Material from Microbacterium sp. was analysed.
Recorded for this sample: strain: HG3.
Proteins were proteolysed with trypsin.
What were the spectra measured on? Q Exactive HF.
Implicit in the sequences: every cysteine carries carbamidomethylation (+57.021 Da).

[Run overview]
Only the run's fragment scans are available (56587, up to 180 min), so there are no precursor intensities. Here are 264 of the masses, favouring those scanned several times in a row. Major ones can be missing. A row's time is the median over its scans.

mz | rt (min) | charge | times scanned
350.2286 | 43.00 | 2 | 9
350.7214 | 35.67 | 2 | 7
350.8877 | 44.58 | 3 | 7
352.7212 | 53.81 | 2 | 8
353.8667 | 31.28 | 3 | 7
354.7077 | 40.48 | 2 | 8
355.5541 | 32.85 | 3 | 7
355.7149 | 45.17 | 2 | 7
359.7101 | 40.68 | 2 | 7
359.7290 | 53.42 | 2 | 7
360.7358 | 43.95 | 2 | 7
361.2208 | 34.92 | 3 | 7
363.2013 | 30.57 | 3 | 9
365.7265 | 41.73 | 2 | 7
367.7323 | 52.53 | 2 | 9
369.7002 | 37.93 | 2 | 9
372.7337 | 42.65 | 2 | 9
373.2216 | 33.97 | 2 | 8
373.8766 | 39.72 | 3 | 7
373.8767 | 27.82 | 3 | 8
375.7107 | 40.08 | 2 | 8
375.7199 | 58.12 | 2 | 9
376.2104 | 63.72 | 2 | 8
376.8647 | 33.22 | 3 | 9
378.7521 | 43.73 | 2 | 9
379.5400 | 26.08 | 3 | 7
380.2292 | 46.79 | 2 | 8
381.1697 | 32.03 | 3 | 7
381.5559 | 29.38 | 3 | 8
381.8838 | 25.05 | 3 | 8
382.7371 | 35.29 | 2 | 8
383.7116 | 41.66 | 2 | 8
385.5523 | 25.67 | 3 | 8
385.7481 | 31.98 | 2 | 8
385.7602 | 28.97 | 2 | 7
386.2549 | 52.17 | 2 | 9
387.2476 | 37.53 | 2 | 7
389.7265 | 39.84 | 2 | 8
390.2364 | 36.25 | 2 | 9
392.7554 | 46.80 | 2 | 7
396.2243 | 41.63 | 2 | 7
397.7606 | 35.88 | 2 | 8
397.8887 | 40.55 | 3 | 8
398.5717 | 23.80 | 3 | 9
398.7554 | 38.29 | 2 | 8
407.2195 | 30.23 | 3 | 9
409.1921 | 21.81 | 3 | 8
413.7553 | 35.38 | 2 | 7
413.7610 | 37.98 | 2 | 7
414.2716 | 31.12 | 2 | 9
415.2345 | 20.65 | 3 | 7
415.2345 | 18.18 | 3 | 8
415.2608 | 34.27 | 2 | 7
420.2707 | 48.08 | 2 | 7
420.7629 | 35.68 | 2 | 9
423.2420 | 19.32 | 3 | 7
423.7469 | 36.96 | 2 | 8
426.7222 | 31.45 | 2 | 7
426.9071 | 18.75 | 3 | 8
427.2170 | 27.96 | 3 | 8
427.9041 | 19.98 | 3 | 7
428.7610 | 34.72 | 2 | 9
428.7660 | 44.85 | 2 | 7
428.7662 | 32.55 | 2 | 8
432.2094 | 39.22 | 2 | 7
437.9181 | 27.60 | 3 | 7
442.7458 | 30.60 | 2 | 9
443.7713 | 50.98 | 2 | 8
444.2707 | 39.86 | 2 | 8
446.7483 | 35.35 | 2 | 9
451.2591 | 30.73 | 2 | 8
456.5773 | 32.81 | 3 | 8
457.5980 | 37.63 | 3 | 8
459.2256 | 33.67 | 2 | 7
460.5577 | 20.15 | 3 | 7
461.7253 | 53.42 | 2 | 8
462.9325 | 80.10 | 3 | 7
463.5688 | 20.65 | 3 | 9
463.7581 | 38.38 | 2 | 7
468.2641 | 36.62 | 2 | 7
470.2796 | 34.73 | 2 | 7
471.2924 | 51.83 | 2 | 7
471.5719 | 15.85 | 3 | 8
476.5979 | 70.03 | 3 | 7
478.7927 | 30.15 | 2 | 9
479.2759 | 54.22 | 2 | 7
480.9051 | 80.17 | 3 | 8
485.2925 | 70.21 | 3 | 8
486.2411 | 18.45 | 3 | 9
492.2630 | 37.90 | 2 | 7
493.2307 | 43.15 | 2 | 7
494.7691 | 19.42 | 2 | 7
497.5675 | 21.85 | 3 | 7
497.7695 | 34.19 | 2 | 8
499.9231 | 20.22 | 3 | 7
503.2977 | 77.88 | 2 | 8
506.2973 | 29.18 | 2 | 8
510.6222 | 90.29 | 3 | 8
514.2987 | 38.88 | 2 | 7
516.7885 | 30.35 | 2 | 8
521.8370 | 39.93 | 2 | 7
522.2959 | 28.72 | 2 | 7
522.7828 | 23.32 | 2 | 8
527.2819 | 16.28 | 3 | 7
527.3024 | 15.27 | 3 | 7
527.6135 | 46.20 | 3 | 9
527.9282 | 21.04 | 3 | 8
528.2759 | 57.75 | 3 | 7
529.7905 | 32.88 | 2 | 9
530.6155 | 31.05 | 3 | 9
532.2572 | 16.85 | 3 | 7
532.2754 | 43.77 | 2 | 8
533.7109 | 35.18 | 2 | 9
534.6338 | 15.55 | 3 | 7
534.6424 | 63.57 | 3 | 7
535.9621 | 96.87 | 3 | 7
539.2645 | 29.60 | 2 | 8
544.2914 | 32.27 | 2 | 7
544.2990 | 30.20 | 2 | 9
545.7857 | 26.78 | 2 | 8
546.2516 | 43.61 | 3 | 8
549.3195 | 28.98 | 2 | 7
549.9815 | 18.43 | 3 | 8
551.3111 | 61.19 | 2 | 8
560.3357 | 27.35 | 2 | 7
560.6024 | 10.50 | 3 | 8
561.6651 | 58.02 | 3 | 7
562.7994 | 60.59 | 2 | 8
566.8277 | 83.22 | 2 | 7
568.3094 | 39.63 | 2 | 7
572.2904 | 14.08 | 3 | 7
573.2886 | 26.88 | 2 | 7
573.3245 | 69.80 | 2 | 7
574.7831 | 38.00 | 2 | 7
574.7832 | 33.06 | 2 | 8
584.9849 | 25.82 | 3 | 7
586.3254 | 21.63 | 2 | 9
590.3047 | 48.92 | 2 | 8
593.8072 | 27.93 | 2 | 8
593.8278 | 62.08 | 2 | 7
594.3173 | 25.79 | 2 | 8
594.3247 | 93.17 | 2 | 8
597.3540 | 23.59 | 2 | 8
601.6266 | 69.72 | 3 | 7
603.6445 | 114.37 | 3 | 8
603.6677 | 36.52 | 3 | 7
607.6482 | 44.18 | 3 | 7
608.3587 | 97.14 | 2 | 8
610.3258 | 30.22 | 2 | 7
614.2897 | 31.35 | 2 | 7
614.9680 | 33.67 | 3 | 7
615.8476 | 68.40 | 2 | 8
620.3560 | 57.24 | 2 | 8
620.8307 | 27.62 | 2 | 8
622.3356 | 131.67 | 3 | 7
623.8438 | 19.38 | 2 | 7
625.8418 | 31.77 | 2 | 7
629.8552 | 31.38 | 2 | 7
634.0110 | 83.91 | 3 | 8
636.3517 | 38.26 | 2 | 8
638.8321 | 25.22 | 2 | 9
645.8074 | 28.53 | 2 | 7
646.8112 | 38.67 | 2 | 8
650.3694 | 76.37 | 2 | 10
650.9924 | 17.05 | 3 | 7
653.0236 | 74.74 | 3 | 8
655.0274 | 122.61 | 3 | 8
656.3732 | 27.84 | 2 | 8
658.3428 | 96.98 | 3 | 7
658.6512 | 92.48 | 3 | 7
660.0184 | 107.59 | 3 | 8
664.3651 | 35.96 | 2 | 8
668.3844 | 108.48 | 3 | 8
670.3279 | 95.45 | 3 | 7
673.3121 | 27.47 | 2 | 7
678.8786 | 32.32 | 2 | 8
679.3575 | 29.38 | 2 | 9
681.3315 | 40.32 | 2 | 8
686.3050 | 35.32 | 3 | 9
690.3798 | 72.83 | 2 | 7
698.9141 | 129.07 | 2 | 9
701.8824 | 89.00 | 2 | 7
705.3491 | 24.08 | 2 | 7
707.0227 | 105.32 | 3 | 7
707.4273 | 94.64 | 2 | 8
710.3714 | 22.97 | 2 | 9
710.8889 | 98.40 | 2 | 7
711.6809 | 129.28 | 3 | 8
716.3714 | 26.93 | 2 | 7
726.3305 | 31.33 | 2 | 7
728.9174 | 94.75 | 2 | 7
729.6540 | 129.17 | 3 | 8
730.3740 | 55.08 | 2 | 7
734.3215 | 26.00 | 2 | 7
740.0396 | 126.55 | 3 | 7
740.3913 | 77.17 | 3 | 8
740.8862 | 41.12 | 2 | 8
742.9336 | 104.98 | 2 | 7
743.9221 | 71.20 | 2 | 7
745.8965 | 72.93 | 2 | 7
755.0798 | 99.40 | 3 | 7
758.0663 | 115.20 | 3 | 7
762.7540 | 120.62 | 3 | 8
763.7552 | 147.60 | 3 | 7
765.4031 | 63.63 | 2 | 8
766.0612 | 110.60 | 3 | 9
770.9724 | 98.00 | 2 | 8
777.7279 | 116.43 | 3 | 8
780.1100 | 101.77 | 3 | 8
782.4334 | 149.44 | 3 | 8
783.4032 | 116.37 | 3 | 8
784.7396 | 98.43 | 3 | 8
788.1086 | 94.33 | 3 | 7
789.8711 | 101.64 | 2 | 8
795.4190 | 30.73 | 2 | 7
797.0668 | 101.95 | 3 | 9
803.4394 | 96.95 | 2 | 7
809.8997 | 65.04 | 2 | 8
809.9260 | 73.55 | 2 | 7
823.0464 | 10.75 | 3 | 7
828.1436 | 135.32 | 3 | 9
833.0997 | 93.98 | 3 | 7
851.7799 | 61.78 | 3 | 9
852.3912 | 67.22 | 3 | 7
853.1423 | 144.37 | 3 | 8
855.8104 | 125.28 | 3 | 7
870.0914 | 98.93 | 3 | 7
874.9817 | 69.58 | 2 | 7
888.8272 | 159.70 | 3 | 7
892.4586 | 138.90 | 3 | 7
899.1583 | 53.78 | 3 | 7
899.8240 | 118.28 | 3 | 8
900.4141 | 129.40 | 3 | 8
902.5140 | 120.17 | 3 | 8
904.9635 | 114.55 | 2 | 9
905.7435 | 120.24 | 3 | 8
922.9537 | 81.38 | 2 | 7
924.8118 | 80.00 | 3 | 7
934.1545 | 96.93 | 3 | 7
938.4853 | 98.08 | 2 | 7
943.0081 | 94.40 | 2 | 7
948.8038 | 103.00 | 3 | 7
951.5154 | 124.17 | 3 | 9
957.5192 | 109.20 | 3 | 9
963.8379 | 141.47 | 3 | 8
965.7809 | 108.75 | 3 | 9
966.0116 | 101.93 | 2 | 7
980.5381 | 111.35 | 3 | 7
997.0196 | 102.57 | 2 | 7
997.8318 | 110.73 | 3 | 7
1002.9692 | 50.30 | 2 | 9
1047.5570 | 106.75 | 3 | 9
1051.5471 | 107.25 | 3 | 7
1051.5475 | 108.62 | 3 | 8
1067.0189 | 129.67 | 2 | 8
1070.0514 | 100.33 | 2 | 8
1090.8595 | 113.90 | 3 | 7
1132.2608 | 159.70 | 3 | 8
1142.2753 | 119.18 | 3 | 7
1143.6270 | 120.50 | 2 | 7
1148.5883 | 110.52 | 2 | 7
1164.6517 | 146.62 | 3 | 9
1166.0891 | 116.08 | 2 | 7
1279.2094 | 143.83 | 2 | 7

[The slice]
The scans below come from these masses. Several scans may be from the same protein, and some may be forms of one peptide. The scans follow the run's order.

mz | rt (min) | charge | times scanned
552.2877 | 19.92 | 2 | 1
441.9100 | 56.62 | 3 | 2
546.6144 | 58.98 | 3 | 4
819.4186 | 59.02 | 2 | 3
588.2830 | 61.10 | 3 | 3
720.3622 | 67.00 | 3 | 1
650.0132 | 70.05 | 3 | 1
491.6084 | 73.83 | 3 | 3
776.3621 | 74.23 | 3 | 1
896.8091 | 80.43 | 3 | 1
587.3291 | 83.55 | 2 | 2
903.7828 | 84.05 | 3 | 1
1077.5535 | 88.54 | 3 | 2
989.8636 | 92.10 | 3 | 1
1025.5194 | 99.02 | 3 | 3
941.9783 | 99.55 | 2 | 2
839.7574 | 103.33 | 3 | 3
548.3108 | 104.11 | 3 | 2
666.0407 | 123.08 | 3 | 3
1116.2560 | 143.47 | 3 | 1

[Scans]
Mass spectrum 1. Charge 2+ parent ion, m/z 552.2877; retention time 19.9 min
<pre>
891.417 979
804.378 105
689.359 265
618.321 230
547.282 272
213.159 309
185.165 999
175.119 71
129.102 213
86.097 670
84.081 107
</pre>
Candidates, best first:
1) VLSDAAGEVSR (confidence 99%)
Marked peaks: 86.10 [imm(L/I)], 175.12 [y(1)], 185.17 [a(2)], 213.16 [b(2)], 547.28 [y(5)], 618.32 [y(6)], 689.36 [y(7)], 804.38 [y(8)], 891.42 [y(9)]

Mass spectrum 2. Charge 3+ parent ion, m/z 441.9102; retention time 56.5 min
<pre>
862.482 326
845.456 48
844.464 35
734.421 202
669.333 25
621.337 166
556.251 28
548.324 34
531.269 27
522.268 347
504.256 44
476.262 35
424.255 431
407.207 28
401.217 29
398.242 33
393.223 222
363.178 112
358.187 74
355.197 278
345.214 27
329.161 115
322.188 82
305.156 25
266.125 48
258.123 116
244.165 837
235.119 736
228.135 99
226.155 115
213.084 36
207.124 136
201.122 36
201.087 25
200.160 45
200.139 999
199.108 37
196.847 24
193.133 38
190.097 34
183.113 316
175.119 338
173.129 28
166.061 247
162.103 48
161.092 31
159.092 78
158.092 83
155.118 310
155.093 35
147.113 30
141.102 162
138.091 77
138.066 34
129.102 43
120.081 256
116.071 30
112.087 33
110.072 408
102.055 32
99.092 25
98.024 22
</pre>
Candidates, best first:
1) NLPHQLVEAFR (confidence 99%)
Marked peaks: 102.06 [imm(E)], 110.07 [imm(H)], 112.09 [imm(R-NH3)], 120.08 [imm(F)], 158.09 [y(1)-NH3], 175.12 [y(1)], 200.14 [a(2)], 201.09 [internal-EA], 207.12 [internal-PH-CO], 228.14 [b(2)], 235.12 [internal-PH], 266.13 [internal-HQ], 322.19 [y(2)], 363.18 [internal-PHQ], 393.22 [y(3)], 476.26 [internal-LPHQ], 504.26 [y(4)-H2O], 522.27 [y(4)], 621.34 [y(5)], 734.42 [y(6)], 844.46 [y(7)-H2O], 845.46 [y(7)-NH3], 862.48 [y(7)]

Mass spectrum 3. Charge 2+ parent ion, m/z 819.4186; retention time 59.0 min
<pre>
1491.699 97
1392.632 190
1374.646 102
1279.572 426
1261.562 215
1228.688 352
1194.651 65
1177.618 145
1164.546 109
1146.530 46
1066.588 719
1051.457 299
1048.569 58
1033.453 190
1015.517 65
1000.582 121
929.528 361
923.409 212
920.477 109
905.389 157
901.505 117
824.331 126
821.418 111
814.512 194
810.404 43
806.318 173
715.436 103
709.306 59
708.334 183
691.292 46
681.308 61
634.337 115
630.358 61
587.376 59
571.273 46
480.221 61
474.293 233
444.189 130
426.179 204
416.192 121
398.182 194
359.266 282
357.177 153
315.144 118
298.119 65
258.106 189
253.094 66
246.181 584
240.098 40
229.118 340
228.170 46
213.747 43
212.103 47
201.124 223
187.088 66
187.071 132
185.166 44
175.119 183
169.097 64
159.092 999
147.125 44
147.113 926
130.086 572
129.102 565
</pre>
Candidates, best first:
1) EGAWQHDVQIDLVK (confidence 99%)
Marked peaks: 129.10 [y(1)-H2O], 130.09 [y(1)-NH3], 147.11 [y(1)], 159.09 [imm(W)], 187.07 [b(2)], 201.12 [internal-ID-CO], 228.17 [y(2)-H2O], 229.12 [internal-ID], 240.10 [b(3)-H2O], 246.18 [y(2)], 253.09 [internal-HD], 258.11 [b(3)], 315.14 [internal-WQ], 357.18 [internal-QID], 359.27 [y(3)], 416.19 [a(4)], 426.18 [b(4)-H2O], 444.19 [b(4)], 474.29 [y(4)], 480.22 [internal-QHDV], 587.38 [y(5)], 681.31 [a(6)], 691.29 [b(6)-H2O], 709.31 [b(6)], 715.44 [y(6)], 806.32 [b(7)-H2O], 810.40 [parent-H2O^2+], 814.51 [y(7)], 824.33 [b(7)], 905.39 [b(8)-H2O], 923.41 [b(8)], 929.53 [y(8)], 1033.45 [b(9)-H2O], 1048.57 [y(9)-H2O], 1051.46 [b(9)], 1066.59 [y(9)], 1146.53 [b(10)-H2O], 1164.55 [b(10)], 1177.62 [y(10)-NH3], 1194.65 [y(10)], 1261.56 [b(11)-H2O], 1279.57 [b(11)], 1374.65 [b(12)-H2O]

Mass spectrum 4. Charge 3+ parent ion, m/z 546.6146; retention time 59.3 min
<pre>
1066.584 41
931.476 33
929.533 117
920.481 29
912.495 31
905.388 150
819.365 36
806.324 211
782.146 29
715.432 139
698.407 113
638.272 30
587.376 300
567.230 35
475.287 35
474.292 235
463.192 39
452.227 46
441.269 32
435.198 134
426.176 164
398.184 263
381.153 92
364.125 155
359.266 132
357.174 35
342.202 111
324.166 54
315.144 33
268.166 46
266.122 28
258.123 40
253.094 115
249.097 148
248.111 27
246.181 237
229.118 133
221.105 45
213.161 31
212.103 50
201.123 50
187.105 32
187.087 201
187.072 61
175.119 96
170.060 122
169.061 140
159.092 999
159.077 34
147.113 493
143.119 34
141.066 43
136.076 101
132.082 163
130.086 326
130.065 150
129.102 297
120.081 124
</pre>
Same neutral mass as scan 3, in a different charge state and at about the same time. Shared peaks include that scan's y(1), y(2), y(3), y(4), y(5), y(6), y(8) and y(9).
Candidates, best first:
1) EGAWQHDVQIDLVK (confidence 99%)
Marked peaks: 129.10 [y(1)-H2O], 130.09 [y(1)-NH3], 147.11 [y(1)], 159.08 [a(2)], 159.09 [imm(W)], 169.06 [b(2)-H2O], 187.07 [b(2)], 201.12 [internal-ID-CO], 213.16 [internal-LV], 229.12 [internal-ID], 246.18 [y(2)], 253.09 [internal-HD], 258.12 [internal-AW], 266.12 [internal-QH], 315.14 [internal-WQ], 342.20 [internal-IDL], 357.17 [internal-QID], 359.27 [y(3)], 381.15 [internal-QHD], 426.18 [b(4)-H2O], 441.27 [internal-IDLV], 474.29 [y(4)], 567.23 [internal-WQHD], 587.38 [y(5)], 698.41 [y(6)-NH3], 715.43 [y(6)], 806.32 [b(7)-H2O], 905.39 [b(8)-H2O], 912.50 [y(8)-NH3], 929.53 [y(8)], 1066.58 [y(9)]

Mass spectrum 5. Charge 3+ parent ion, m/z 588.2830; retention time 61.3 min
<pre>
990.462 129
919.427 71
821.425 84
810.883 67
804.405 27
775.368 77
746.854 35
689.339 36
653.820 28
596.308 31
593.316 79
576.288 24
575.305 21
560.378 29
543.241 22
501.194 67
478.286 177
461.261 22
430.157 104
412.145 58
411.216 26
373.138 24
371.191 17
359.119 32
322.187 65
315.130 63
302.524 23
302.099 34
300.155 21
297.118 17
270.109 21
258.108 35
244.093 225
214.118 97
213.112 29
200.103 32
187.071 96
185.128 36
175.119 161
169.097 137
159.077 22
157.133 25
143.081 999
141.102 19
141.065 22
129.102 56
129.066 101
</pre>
Candidates, best first:
1) AAAGDADAIADLDDRFR (confidence 99%)
Marked peaks: 129.07 [internal-AG], 143.08 [b(2)], 157.13 [internal-AI-CO], 159.08 [internal-DA-CO], 175.12 [y(1)], 185.13 [internal-AI], 187.07 [internal-DA], 200.10 [internal-AAG], 214.12 [b(3)], 244.09 [internal-AGD], 258.11 [internal-ADA], 300.16 [internal-DAI], 302.10 [internal-DAD], 315.13 [internal-AAGD], 322.19 [y(2)], 359.12 [internal-GDAD], 371.19 [internal-ADAI], 373.14 [internal-DADA], 411.22 [y(6)^2+], 461.26 [y(3)-NH3], 478.29 [y(3)], 575.31 [y(4)-H2O], 576.29 [y(4)-NH3], 593.32 [y(4)], 596.31 [y(10)^2+], 653.82 [y(11)^2+], 689.34 [y(12)^2+], 746.85 [y(13)^2+], 775.37 [y(14)^2+], 804.41 [y(6)-NH3], 810.88 [y(15)^2+], 821.43 [y(6)], 919.43 [y(7)-NH3], 990.46 [y(8)-NH3]

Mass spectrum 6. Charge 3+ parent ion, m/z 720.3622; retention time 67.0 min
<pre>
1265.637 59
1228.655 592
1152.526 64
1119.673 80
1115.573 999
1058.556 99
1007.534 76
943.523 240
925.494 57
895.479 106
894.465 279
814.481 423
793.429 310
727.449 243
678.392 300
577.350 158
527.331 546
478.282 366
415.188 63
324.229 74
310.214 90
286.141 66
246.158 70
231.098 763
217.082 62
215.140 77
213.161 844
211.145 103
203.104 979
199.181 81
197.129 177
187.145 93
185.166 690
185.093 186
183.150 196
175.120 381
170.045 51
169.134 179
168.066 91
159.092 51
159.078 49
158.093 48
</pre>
Candidates, best first:
1) TETEDGRVYTLTDTVGFVR (confidence 90%)
Marked peaks: 158.09 [y(1)-NH3], 175.12 [y(1)], 203.10 [a(2)], 231.10 [b(2)], 478.28 [y(4)], 577.35 [y(5)], 678.39 [y(6)], 793.43 [y(7)], 894.47 [y(8)], 1152.53 [b(10)]

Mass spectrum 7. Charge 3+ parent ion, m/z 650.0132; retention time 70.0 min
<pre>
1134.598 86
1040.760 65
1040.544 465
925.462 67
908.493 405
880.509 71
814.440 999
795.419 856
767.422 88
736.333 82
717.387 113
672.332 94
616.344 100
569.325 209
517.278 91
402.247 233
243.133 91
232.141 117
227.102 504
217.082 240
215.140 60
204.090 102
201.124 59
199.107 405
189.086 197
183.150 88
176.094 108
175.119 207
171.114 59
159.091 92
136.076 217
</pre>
Candidates, best first:
1) ARIPMPELPEPTVDAVGR (confidence 99%)
Marked peaks: 171.11 [internal-AV], 175.12 [y(1)], 199.11 [internal-PT], 201.12 [internal-TV], 215.14 [internal-EL-CO], 227.10 [internal-PE], 232.14 [y(2)], 243.13 [internal-EL], 402.25 [y(4)], 517.28 [y(5)], 569.33 [b(5)], 616.34 [y(6)], 717.39 [y(7)], 767.42 [a(7)], 795.42 [b(7)], 814.44 [y(8)], 880.51 [a(8)], 908.49 [b(8)], 925.46 [y(9)-H2O], 1040.54 [y(10)], 1134.60 [b(10)]

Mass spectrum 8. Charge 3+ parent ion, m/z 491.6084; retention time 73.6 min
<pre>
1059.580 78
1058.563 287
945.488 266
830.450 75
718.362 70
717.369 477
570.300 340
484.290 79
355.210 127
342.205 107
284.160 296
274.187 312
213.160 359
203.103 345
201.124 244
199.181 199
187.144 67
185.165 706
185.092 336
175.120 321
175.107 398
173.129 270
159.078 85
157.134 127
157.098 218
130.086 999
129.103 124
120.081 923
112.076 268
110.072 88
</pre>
Candidates, best first:
1) TTVILDIFSQHAK (confidence 99%)
Marked peaks: 110.07 [imm(H)], 120.08 [imm(F)], 129.10 [y(1)-H2O], 130.09 [y(1)-NH3], 175.11 [a(2)], 185.09 [b(2)-H2O], 185.17 [internal-VI-CO], 201.12 [y(2)-NH3], 203.10 [b(2)], 213.16 [internal-VI], 284.16 [b(3)-H2O], 342.21 [internal-ILD], 355.21 [y(3)], 570.30 [y(5)], 717.37 [y(6)], 830.45 [y(7)], 945.49 [y(8)], 1058.56 [y(9)]

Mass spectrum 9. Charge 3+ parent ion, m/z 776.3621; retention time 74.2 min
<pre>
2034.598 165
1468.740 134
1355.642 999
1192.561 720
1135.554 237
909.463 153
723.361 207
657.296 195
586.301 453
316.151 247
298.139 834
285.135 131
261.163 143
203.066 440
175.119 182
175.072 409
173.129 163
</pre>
Candidates, best first:
1) DSLFGDSHIYGPESVHFYTR (confidence 99%)
Marked peaks: 175.07 [a(2)], 175.12 [y(1)], 203.07 [b(2)], 261.16 [internal-LF], 285.14 [y(4)-NH3^2+], 298.14 [b(3)-H2O], 316.15 [b(3)], 586.30 [y(4)], 723.36 [y(5)], 909.46 [y(7)], 1135.55 [y(9)], 1192.56 [y(10)], 1355.64 [y(11)], 1468.74 [y(12)]

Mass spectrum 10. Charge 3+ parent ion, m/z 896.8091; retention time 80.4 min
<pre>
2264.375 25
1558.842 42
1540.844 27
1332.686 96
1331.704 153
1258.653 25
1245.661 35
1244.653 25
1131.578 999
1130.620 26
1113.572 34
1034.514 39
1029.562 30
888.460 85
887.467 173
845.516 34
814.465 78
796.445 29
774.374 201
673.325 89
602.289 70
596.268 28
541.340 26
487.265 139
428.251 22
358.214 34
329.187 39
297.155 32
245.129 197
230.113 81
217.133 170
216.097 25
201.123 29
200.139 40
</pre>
Candidates, best first:
1) AKVELSSVSQTQVSLPFITADASGPR (confidence 99%)
Marked peaks: 200.14 [b(2)], 201.12 [internal-LS], 216.10 [internal-SQ], 217.13 [internal-PF-CO], 230.11 [internal-QT], 245.13 [internal-PF], 329.19 [y(3)], 358.21 [internal-LPF], 428.25 [b(4)], 487.27 [y(5)], 541.34 [b(5)], 602.29 [y(6)], 673.33 [y(7)], 774.37 [y(8)], 796.45 [b(8)-H2O], 814.47 [b(8)], 887.47 [y(9)], 1029.56 [b(10)], 1034.51 [y(10)], 1113.57 [b(11)-NH3], 1130.62 [b(11)], 1131.58 [y(11)], 1244.65 [y(12)], 1245.66 [y(12) M+1], 1258.65 [b(12)], 1331.70 [y(13)], 1540.84 [b(15)-NH3], 1558.84 [y(15)]

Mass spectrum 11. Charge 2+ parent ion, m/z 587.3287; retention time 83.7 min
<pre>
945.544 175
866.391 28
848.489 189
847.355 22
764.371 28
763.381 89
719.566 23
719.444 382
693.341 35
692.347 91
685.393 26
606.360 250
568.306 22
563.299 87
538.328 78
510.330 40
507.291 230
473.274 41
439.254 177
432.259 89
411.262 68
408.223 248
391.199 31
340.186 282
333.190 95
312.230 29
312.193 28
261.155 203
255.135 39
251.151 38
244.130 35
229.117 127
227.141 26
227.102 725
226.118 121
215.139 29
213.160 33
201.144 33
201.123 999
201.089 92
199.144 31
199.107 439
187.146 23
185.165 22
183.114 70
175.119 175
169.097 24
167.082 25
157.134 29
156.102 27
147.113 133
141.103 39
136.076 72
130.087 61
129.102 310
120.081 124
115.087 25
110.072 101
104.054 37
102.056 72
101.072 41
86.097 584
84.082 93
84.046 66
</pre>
Candidates, best first:
1) DLPEIVVFNK (confidence 99%)
Marked peaks: 84.05 [imm(E-H2O)], 84.08 [imm(K-NH3)], 86.10 [imm(L/I)], 102.06 [imm(E)], 120.08 [imm(F)], 129.10 [y(1)-H2O], 130.09 [y(1)-NH3], 147.11 [y(1)], 185.17 [internal-IV-CO], 199.11 [internal-PE-CO], 199.14 [internal-VV], 201.12 [a(2)], 213.16 [internal-IV], 227.10 [internal-PE], 229.12 [b(2)], 244.13 [y(2)-NH3], 261.16 [y(2)], 312.23 [internal-IVV], 340.19 [internal-LPE], 391.20 [y(3)-NH3], 408.22 [y(3)], 439.25 [internal-PEIV], 473.27 [y(8)^2+], 507.29 [y(4)], 568.31 [b(5)], 606.36 [y(5)], 685.39 [internal-PEIVVF], 719.44 [y(6)], 848.49 [y(7)], 945.54 [y(8)]

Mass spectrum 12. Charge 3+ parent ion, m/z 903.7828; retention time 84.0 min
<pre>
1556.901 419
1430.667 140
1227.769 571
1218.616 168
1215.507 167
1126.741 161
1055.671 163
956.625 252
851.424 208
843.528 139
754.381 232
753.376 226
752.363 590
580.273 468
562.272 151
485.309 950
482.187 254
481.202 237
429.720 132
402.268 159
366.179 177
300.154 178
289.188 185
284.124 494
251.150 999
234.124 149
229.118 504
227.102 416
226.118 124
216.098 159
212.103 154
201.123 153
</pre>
Candidates, best first: none found

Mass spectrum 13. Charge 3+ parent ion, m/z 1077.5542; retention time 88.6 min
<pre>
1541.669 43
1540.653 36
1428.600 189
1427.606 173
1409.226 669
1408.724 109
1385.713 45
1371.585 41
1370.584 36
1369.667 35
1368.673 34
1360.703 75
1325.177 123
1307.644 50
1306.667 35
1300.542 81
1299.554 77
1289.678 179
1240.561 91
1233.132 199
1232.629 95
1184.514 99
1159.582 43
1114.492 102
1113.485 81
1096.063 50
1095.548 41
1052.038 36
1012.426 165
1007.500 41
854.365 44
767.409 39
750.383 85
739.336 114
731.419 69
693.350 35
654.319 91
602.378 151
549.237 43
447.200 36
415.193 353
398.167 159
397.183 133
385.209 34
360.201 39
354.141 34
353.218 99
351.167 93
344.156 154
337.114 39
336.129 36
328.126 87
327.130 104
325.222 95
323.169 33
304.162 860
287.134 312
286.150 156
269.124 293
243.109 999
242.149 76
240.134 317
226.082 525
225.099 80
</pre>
Candidates, best first:
1) ATNQPAAIFQSFTIGGQLPHFSGEEGTLRR (confidence 60%)
Marked peaks: 240.13 [internal-PAA], 243.11 [internal-GGQ], 269.12 [b(3)-H2O], 287.13 [b(3)], 344.16 [internal-TNQ], 353.22 [internal-PAAI], 397.18 [b(4)-H2O], 398.17 [b(4)-NH3], 415.19 [b(4)], 602.38 [y(5)], 654.32 [b(7)], 693.35 [y(12)^2+], 731.42 [y(6)], 750.38 [b(8)-NH3], 767.41 [b(8)], 1232.63 [y(22)^2+], 1233.13 [y(22)^2+ M+1], 1368.67 [y(12)-NH3], 1369.67 [y(12)-NH3 M+1], 1385.71 [y(12)], 1408.72 [y(26)^2+]
Further peaks fit a co-eluting peptide: GALQGEGAHSVWIGDVLIGADATGTDSYEANR (3+, m/z 1077.52): 242.15 [b(3)], 360.20 [y(3)], 739.34 [y(6)], 854.37 [y(7)], 1007.50 [b(11)], 1113.49 [y(10)], 1184.51 [y(11)], 1299.55 [y(12)], 1370.58 [y(13)], 1427.61 [y(14)]

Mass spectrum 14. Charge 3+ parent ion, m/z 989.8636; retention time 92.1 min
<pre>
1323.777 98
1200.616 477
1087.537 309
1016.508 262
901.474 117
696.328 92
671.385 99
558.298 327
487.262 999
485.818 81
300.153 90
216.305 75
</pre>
Candidates, best first:
1) GKAQELKDIVAAVGADTVIADTELAPSQR selected as M+1 (confidence 85%)
Marked peaks: 300.15 [internal-IAD], 487.26 [y(4)], 558.30 [y(5)], 671.39 [y(6)], 901.47 [y(8)], 1016.51 [y(9)], 1087.54 [y(10)], 1200.62 [y(11)], 1323.78 [b(13)]

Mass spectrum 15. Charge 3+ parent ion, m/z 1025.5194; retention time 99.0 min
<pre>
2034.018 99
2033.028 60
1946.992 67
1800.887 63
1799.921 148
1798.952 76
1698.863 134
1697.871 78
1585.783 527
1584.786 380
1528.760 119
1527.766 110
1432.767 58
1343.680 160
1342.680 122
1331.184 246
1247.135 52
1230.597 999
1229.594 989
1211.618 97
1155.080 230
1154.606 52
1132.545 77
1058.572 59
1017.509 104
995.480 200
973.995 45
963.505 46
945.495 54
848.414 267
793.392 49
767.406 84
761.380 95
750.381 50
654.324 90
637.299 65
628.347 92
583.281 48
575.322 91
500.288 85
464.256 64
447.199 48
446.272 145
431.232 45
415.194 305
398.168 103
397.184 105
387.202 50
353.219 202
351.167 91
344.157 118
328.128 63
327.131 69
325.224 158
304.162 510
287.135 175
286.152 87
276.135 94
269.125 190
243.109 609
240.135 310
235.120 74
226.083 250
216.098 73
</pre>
Candidates, best first:
1) ATNQPAAIFQSFTIGGQLPHFSGEEGTLR (confidence 99%)
Marked peaks: 240.14 [internal-PAA], 243.11 [internal-GGQ], 269.13 [b(3)-H2O], 287.14 [b(3)], 344.16 [internal-TNQ], 353.22 [internal-PAAI], 387.20 [a(4)], 397.18 [b(4)-H2O], 398.17 [b(4)-NH3], 415.19 [b(4)], 446.27 [y(4)], 500.29 [internal-PAAIF], 575.32 [y(5)], 583.28 [b(6)], 628.35 [internal-PAAIFQ], 637.30 [b(7)-NH3], 654.32 [b(7)], 750.38 [b(8)-NH3], 761.38 [y(7)], 767.41 [b(8)], 848.41 [y(8)], 995.48 [y(9)], 1132.55 [y(10)], 1229.59 [y(11)], 1230.60 [y(11) M+1], 1342.68 [y(12)], 1343.68 [y(12) M+1], 1527.77 [y(14)], 1528.76 [y(14) M+1], 1584.79 [y(15)], 1585.78 [y(15) M+1], 1697.87 [y(16)], 1698.86 [y(16) M+1], 2033.03 [y(19)], 2034.02 [y(19) M+1]

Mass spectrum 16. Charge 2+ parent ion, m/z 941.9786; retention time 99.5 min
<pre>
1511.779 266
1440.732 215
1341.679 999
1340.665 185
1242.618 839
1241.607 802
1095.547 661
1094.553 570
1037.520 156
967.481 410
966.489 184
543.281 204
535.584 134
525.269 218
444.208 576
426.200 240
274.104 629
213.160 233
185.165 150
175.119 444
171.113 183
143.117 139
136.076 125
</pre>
Candidates, best first:
1) SADVAVVFGAGLNQFTMR (confidence 90%)
Marked peaks: 143.12 [internal-VA-CO], 171.11 [internal-VA], 175.12 [y(1)], 274.10 [b(3)], 426.20 [b(5)-H2O], 444.21 [b(5)], 525.27 [b(6)-H2O], 543.28 [b(6)], 966.49 [y(8)], 1037.52 [y(9)], 1094.55 [y(10)], 1095.55 [y(10) M+1], 1241.61 [y(11)], 1242.62 [y(11) M+1], 1340.67 [y(12)]

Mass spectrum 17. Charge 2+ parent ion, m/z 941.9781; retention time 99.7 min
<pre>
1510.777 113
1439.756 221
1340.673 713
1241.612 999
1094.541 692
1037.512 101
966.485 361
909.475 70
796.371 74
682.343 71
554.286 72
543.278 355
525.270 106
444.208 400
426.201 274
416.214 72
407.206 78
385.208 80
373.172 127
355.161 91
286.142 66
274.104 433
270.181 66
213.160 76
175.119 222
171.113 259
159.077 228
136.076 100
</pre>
Same precursor as scan 16 and at about the same time. Recurring here: scan 16's b(5), b(6), y(1), y(8), y(9), y(10), y(11) and y(12).
Candidates, best first:
1) SADVAVVFGAGLNQFTMR (confidence 99%)
Marked peaks: 159.08 [b(2)], 171.11 [internal-VA], 175.12 [y(1)], 270.18 [internal-VAV], 274.10 [b(3)], 286.14 [internal-ADV], 355.16 [b(4)-H2O], 373.17 [b(4)], 385.21 [internal-DVAV], 407.21 [y(3)], 416.21 [a(5)], 426.20 [b(5)-H2O], 444.21 [b(5)], 525.27 [b(6)-H2O], 543.28 [b(6)], 554.29 [y(4)], 682.34 [y(5)], 796.37 [y(6)], 909.48 [y(7)], 966.49 [y(8)], 1037.51 [y(9)], 1094.54 [y(10)], 1241.61 [y(11)], 1340.67 [y(12)], 1439.76 [y(13)], 1510.78 [y(14)]

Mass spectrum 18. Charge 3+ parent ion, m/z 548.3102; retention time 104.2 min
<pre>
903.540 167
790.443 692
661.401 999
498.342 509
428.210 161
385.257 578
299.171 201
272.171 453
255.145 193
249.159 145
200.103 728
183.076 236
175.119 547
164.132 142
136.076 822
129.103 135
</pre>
Candidates, best first:
1) AQVELAQLEYLLPR (confidence 99%)
Marked peaks: 136.08 [imm(Y)], 175.12 [y(1)], 183.08 [b(2)-NH3], 200.10 [b(2)], 255.15 [y(2)-NH3], 272.17 [y(2)], 299.17 [b(3)], 385.26 [y(3)], 428.21 [b(4)], 498.34 [y(4)], 661.40 [y(5)], 790.44 [y(6)], 903.54 [y(7)]

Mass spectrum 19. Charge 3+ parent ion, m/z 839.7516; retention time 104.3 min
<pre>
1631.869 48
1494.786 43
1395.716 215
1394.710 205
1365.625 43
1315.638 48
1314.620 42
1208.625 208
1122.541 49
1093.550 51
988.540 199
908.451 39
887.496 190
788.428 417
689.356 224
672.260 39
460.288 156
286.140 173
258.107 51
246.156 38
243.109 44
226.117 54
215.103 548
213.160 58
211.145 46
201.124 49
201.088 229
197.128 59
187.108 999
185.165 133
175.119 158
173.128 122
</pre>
Candidates, best first:
1) DVAEADALTHVWGYTVVNDITAR selected as M+1 (confidence 99%)
Marked peaks: 173.13 [internal-TV-CO], 175.12 [y(1)], 187.11 [a(2)], 201.09 [internal-AE], 201.12 [internal-TV], 215.10 [b(2)], 246.16 [y(2)], 258.11 [internal-ADA], 286.14 [b(3)], 460.29 [y(4)], 689.36 [y(6)], 788.43 [y(7)], 887.50 [y(8)], 988.54 [y(9)], 1122.54 [b(11)], 1208.63 [y(11)], 1394.71 [y(12)], 1395.72 [y(12) M+1]

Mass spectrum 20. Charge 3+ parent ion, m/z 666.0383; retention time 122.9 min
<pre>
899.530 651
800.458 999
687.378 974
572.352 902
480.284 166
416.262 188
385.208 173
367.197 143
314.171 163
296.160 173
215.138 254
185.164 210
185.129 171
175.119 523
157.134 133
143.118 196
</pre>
Candidates, best first:
1) ELAALAETAGAVVLDGVLQR (confidence 90%)
Marked peaks: 157.13 [internal-LA-CO], 175.12 [y(1)], 185.13 [internal-LA], 215.14 [a(2)], 296.16 [b(3)-H2O], 314.17 [b(3)], 367.20 [b(4)-H2O], 385.21 [b(4)], 416.26 [y(3)], 480.28 [b(5)-H2O], 572.35 [y(5)], 687.38 [y(6)], 800.46 [y(7)], 899.53 [y(8)]

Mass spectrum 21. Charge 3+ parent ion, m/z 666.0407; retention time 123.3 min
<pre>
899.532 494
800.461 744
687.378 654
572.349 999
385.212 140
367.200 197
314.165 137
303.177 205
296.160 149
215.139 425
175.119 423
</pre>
Same precursor as scan 20 and at about the same time. The peaks in common include that scan's b(4), y(1), y(5), y(6), y(7) and y(8).
Candidates, best first:
1) ELAALAETAGAVVLDGVLQR (confidence 90%)
Marked peaks: 175.12 [y(1)], 215.14 [a(2)], 296.16 [b(3)-H2O], 303.18 [y(2)], 367.20 [b(4)-H2O], 385.21 [b(4)], 572.35 [y(5)], 687.38 [y(6)], 800.46 [y(7)], 899.53 [y(8)]

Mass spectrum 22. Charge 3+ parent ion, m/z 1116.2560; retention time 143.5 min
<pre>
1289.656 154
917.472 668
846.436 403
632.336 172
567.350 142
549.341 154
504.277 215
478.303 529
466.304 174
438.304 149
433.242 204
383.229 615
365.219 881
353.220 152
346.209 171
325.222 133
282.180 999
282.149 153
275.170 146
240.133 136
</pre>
Candidates, best first:
1) IAPALTIGDAELAEFRELFTASLADVQASAAGK (confidence 90%)
Marked peaks: 240.13 [internal-APA], 275.17 [y(3)], 282.18 [b(3)], 325.22 [a(4)], 346.21 [y(4)], 353.22 [b(4)], 383.23 [internal-PALT], 433.24 [y(5)], 466.30 [b(5)], 504.28 [y(6)], 549.34 [b(6)-H2O], 567.35 [b(6)], 632.34 [y(7)], 846.44 [y(9)], 917.47 [y(10)], 1289.66 [y(14)]

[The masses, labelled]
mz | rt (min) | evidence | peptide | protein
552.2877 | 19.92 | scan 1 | VLSDAAGEVSR | methylmalonate-semialdehyde dehydrogenase (CoA acylating) (A0AAD3X3M2)
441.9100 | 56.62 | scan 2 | NLPHQLVEAFR | hflX
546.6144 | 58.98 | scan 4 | EGAWQHDVQIDLVK | ABC transporter substrate-binding protein (A0A4Y4B843)
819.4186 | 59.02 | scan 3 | EGAWQHDVQIDLVK | ABC transporter substrate-binding protein (A0A4Y4B843)
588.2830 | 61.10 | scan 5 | AAAGDADAIADLDDRFR | -
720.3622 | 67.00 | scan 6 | TETEDGRVYTLTDTVGFVR | hflX
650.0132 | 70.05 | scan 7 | ARIPMPELPEPTVDAVGR | -
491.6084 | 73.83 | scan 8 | TTVILDIFSQHAK | hflX
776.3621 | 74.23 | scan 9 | DSLFGDSHIYGPESVHFYTR | methylmalonate-semialdehyde dehydrogenase (CoA acylating) (A0AAD3X3M2)
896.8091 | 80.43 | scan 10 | AKVELSSVSQTQVSLPFITADASGPR | -
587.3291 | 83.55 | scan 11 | DLPEIVVFNK | hflX
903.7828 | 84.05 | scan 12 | no label | -
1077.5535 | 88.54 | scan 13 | ATNQPAAIFQSFTIGGQLPHFSGEEGTLRR (uncertain) | ABC transporter substrate-binding protein (A0A4Y4B843), if the peptide is right
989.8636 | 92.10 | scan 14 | GKAQELKDIVAAVGADTVIADTELAPSQR selected as M+1 | hflX
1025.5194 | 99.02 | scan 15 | ATNQPAAIFQSFTIGGQLPHFSGEEGTLR | ABC transporter substrate-binding protein (A0A4Y4B843)
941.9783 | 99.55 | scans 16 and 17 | SADVAVVFGAGLNQFTMR | -
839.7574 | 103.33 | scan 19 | DVAEADALTHVWGYTVVNDITAR selected as M+1 | -
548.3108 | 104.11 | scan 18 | AQVELAQLEYLLPR | hflX
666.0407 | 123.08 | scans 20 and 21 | ELAALAETAGAVVLDGVLQR | hflX
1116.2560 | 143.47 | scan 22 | IAPALTIGDAELAEFRELFTASLADVQASAAGK | -

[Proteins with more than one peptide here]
- Scans 1 and 9: 2 peptides of methylmalonate-semialdehyde dehydrogenase (CoA acylating) (F6W70_04280, A0AAD3X3M2, Microbacterium maritypicum). These scans cover residues 93-103 and 451-470 of its 494 residues.
- Scans 2, 6, 8, 11, 14, 18, 20 and 21: 7 peptides of GTPase HflX (hflX, A0AAD3X4J4, Microbacterium maritypicum). These scans cover residues 106-125, 138-166, 181-193, 199-212, 324-353 and 394-403 of its 503 residues.
- Scans 3, 4 and 15: 2 peptides of ABC transporter substrate-binding protein (MLI01_17770, A0A4Y4B843, Microbacterium maritypicum). These scans cover residues 216-229 and 286-314 of its 547 residues. Scan 13 may belong here too.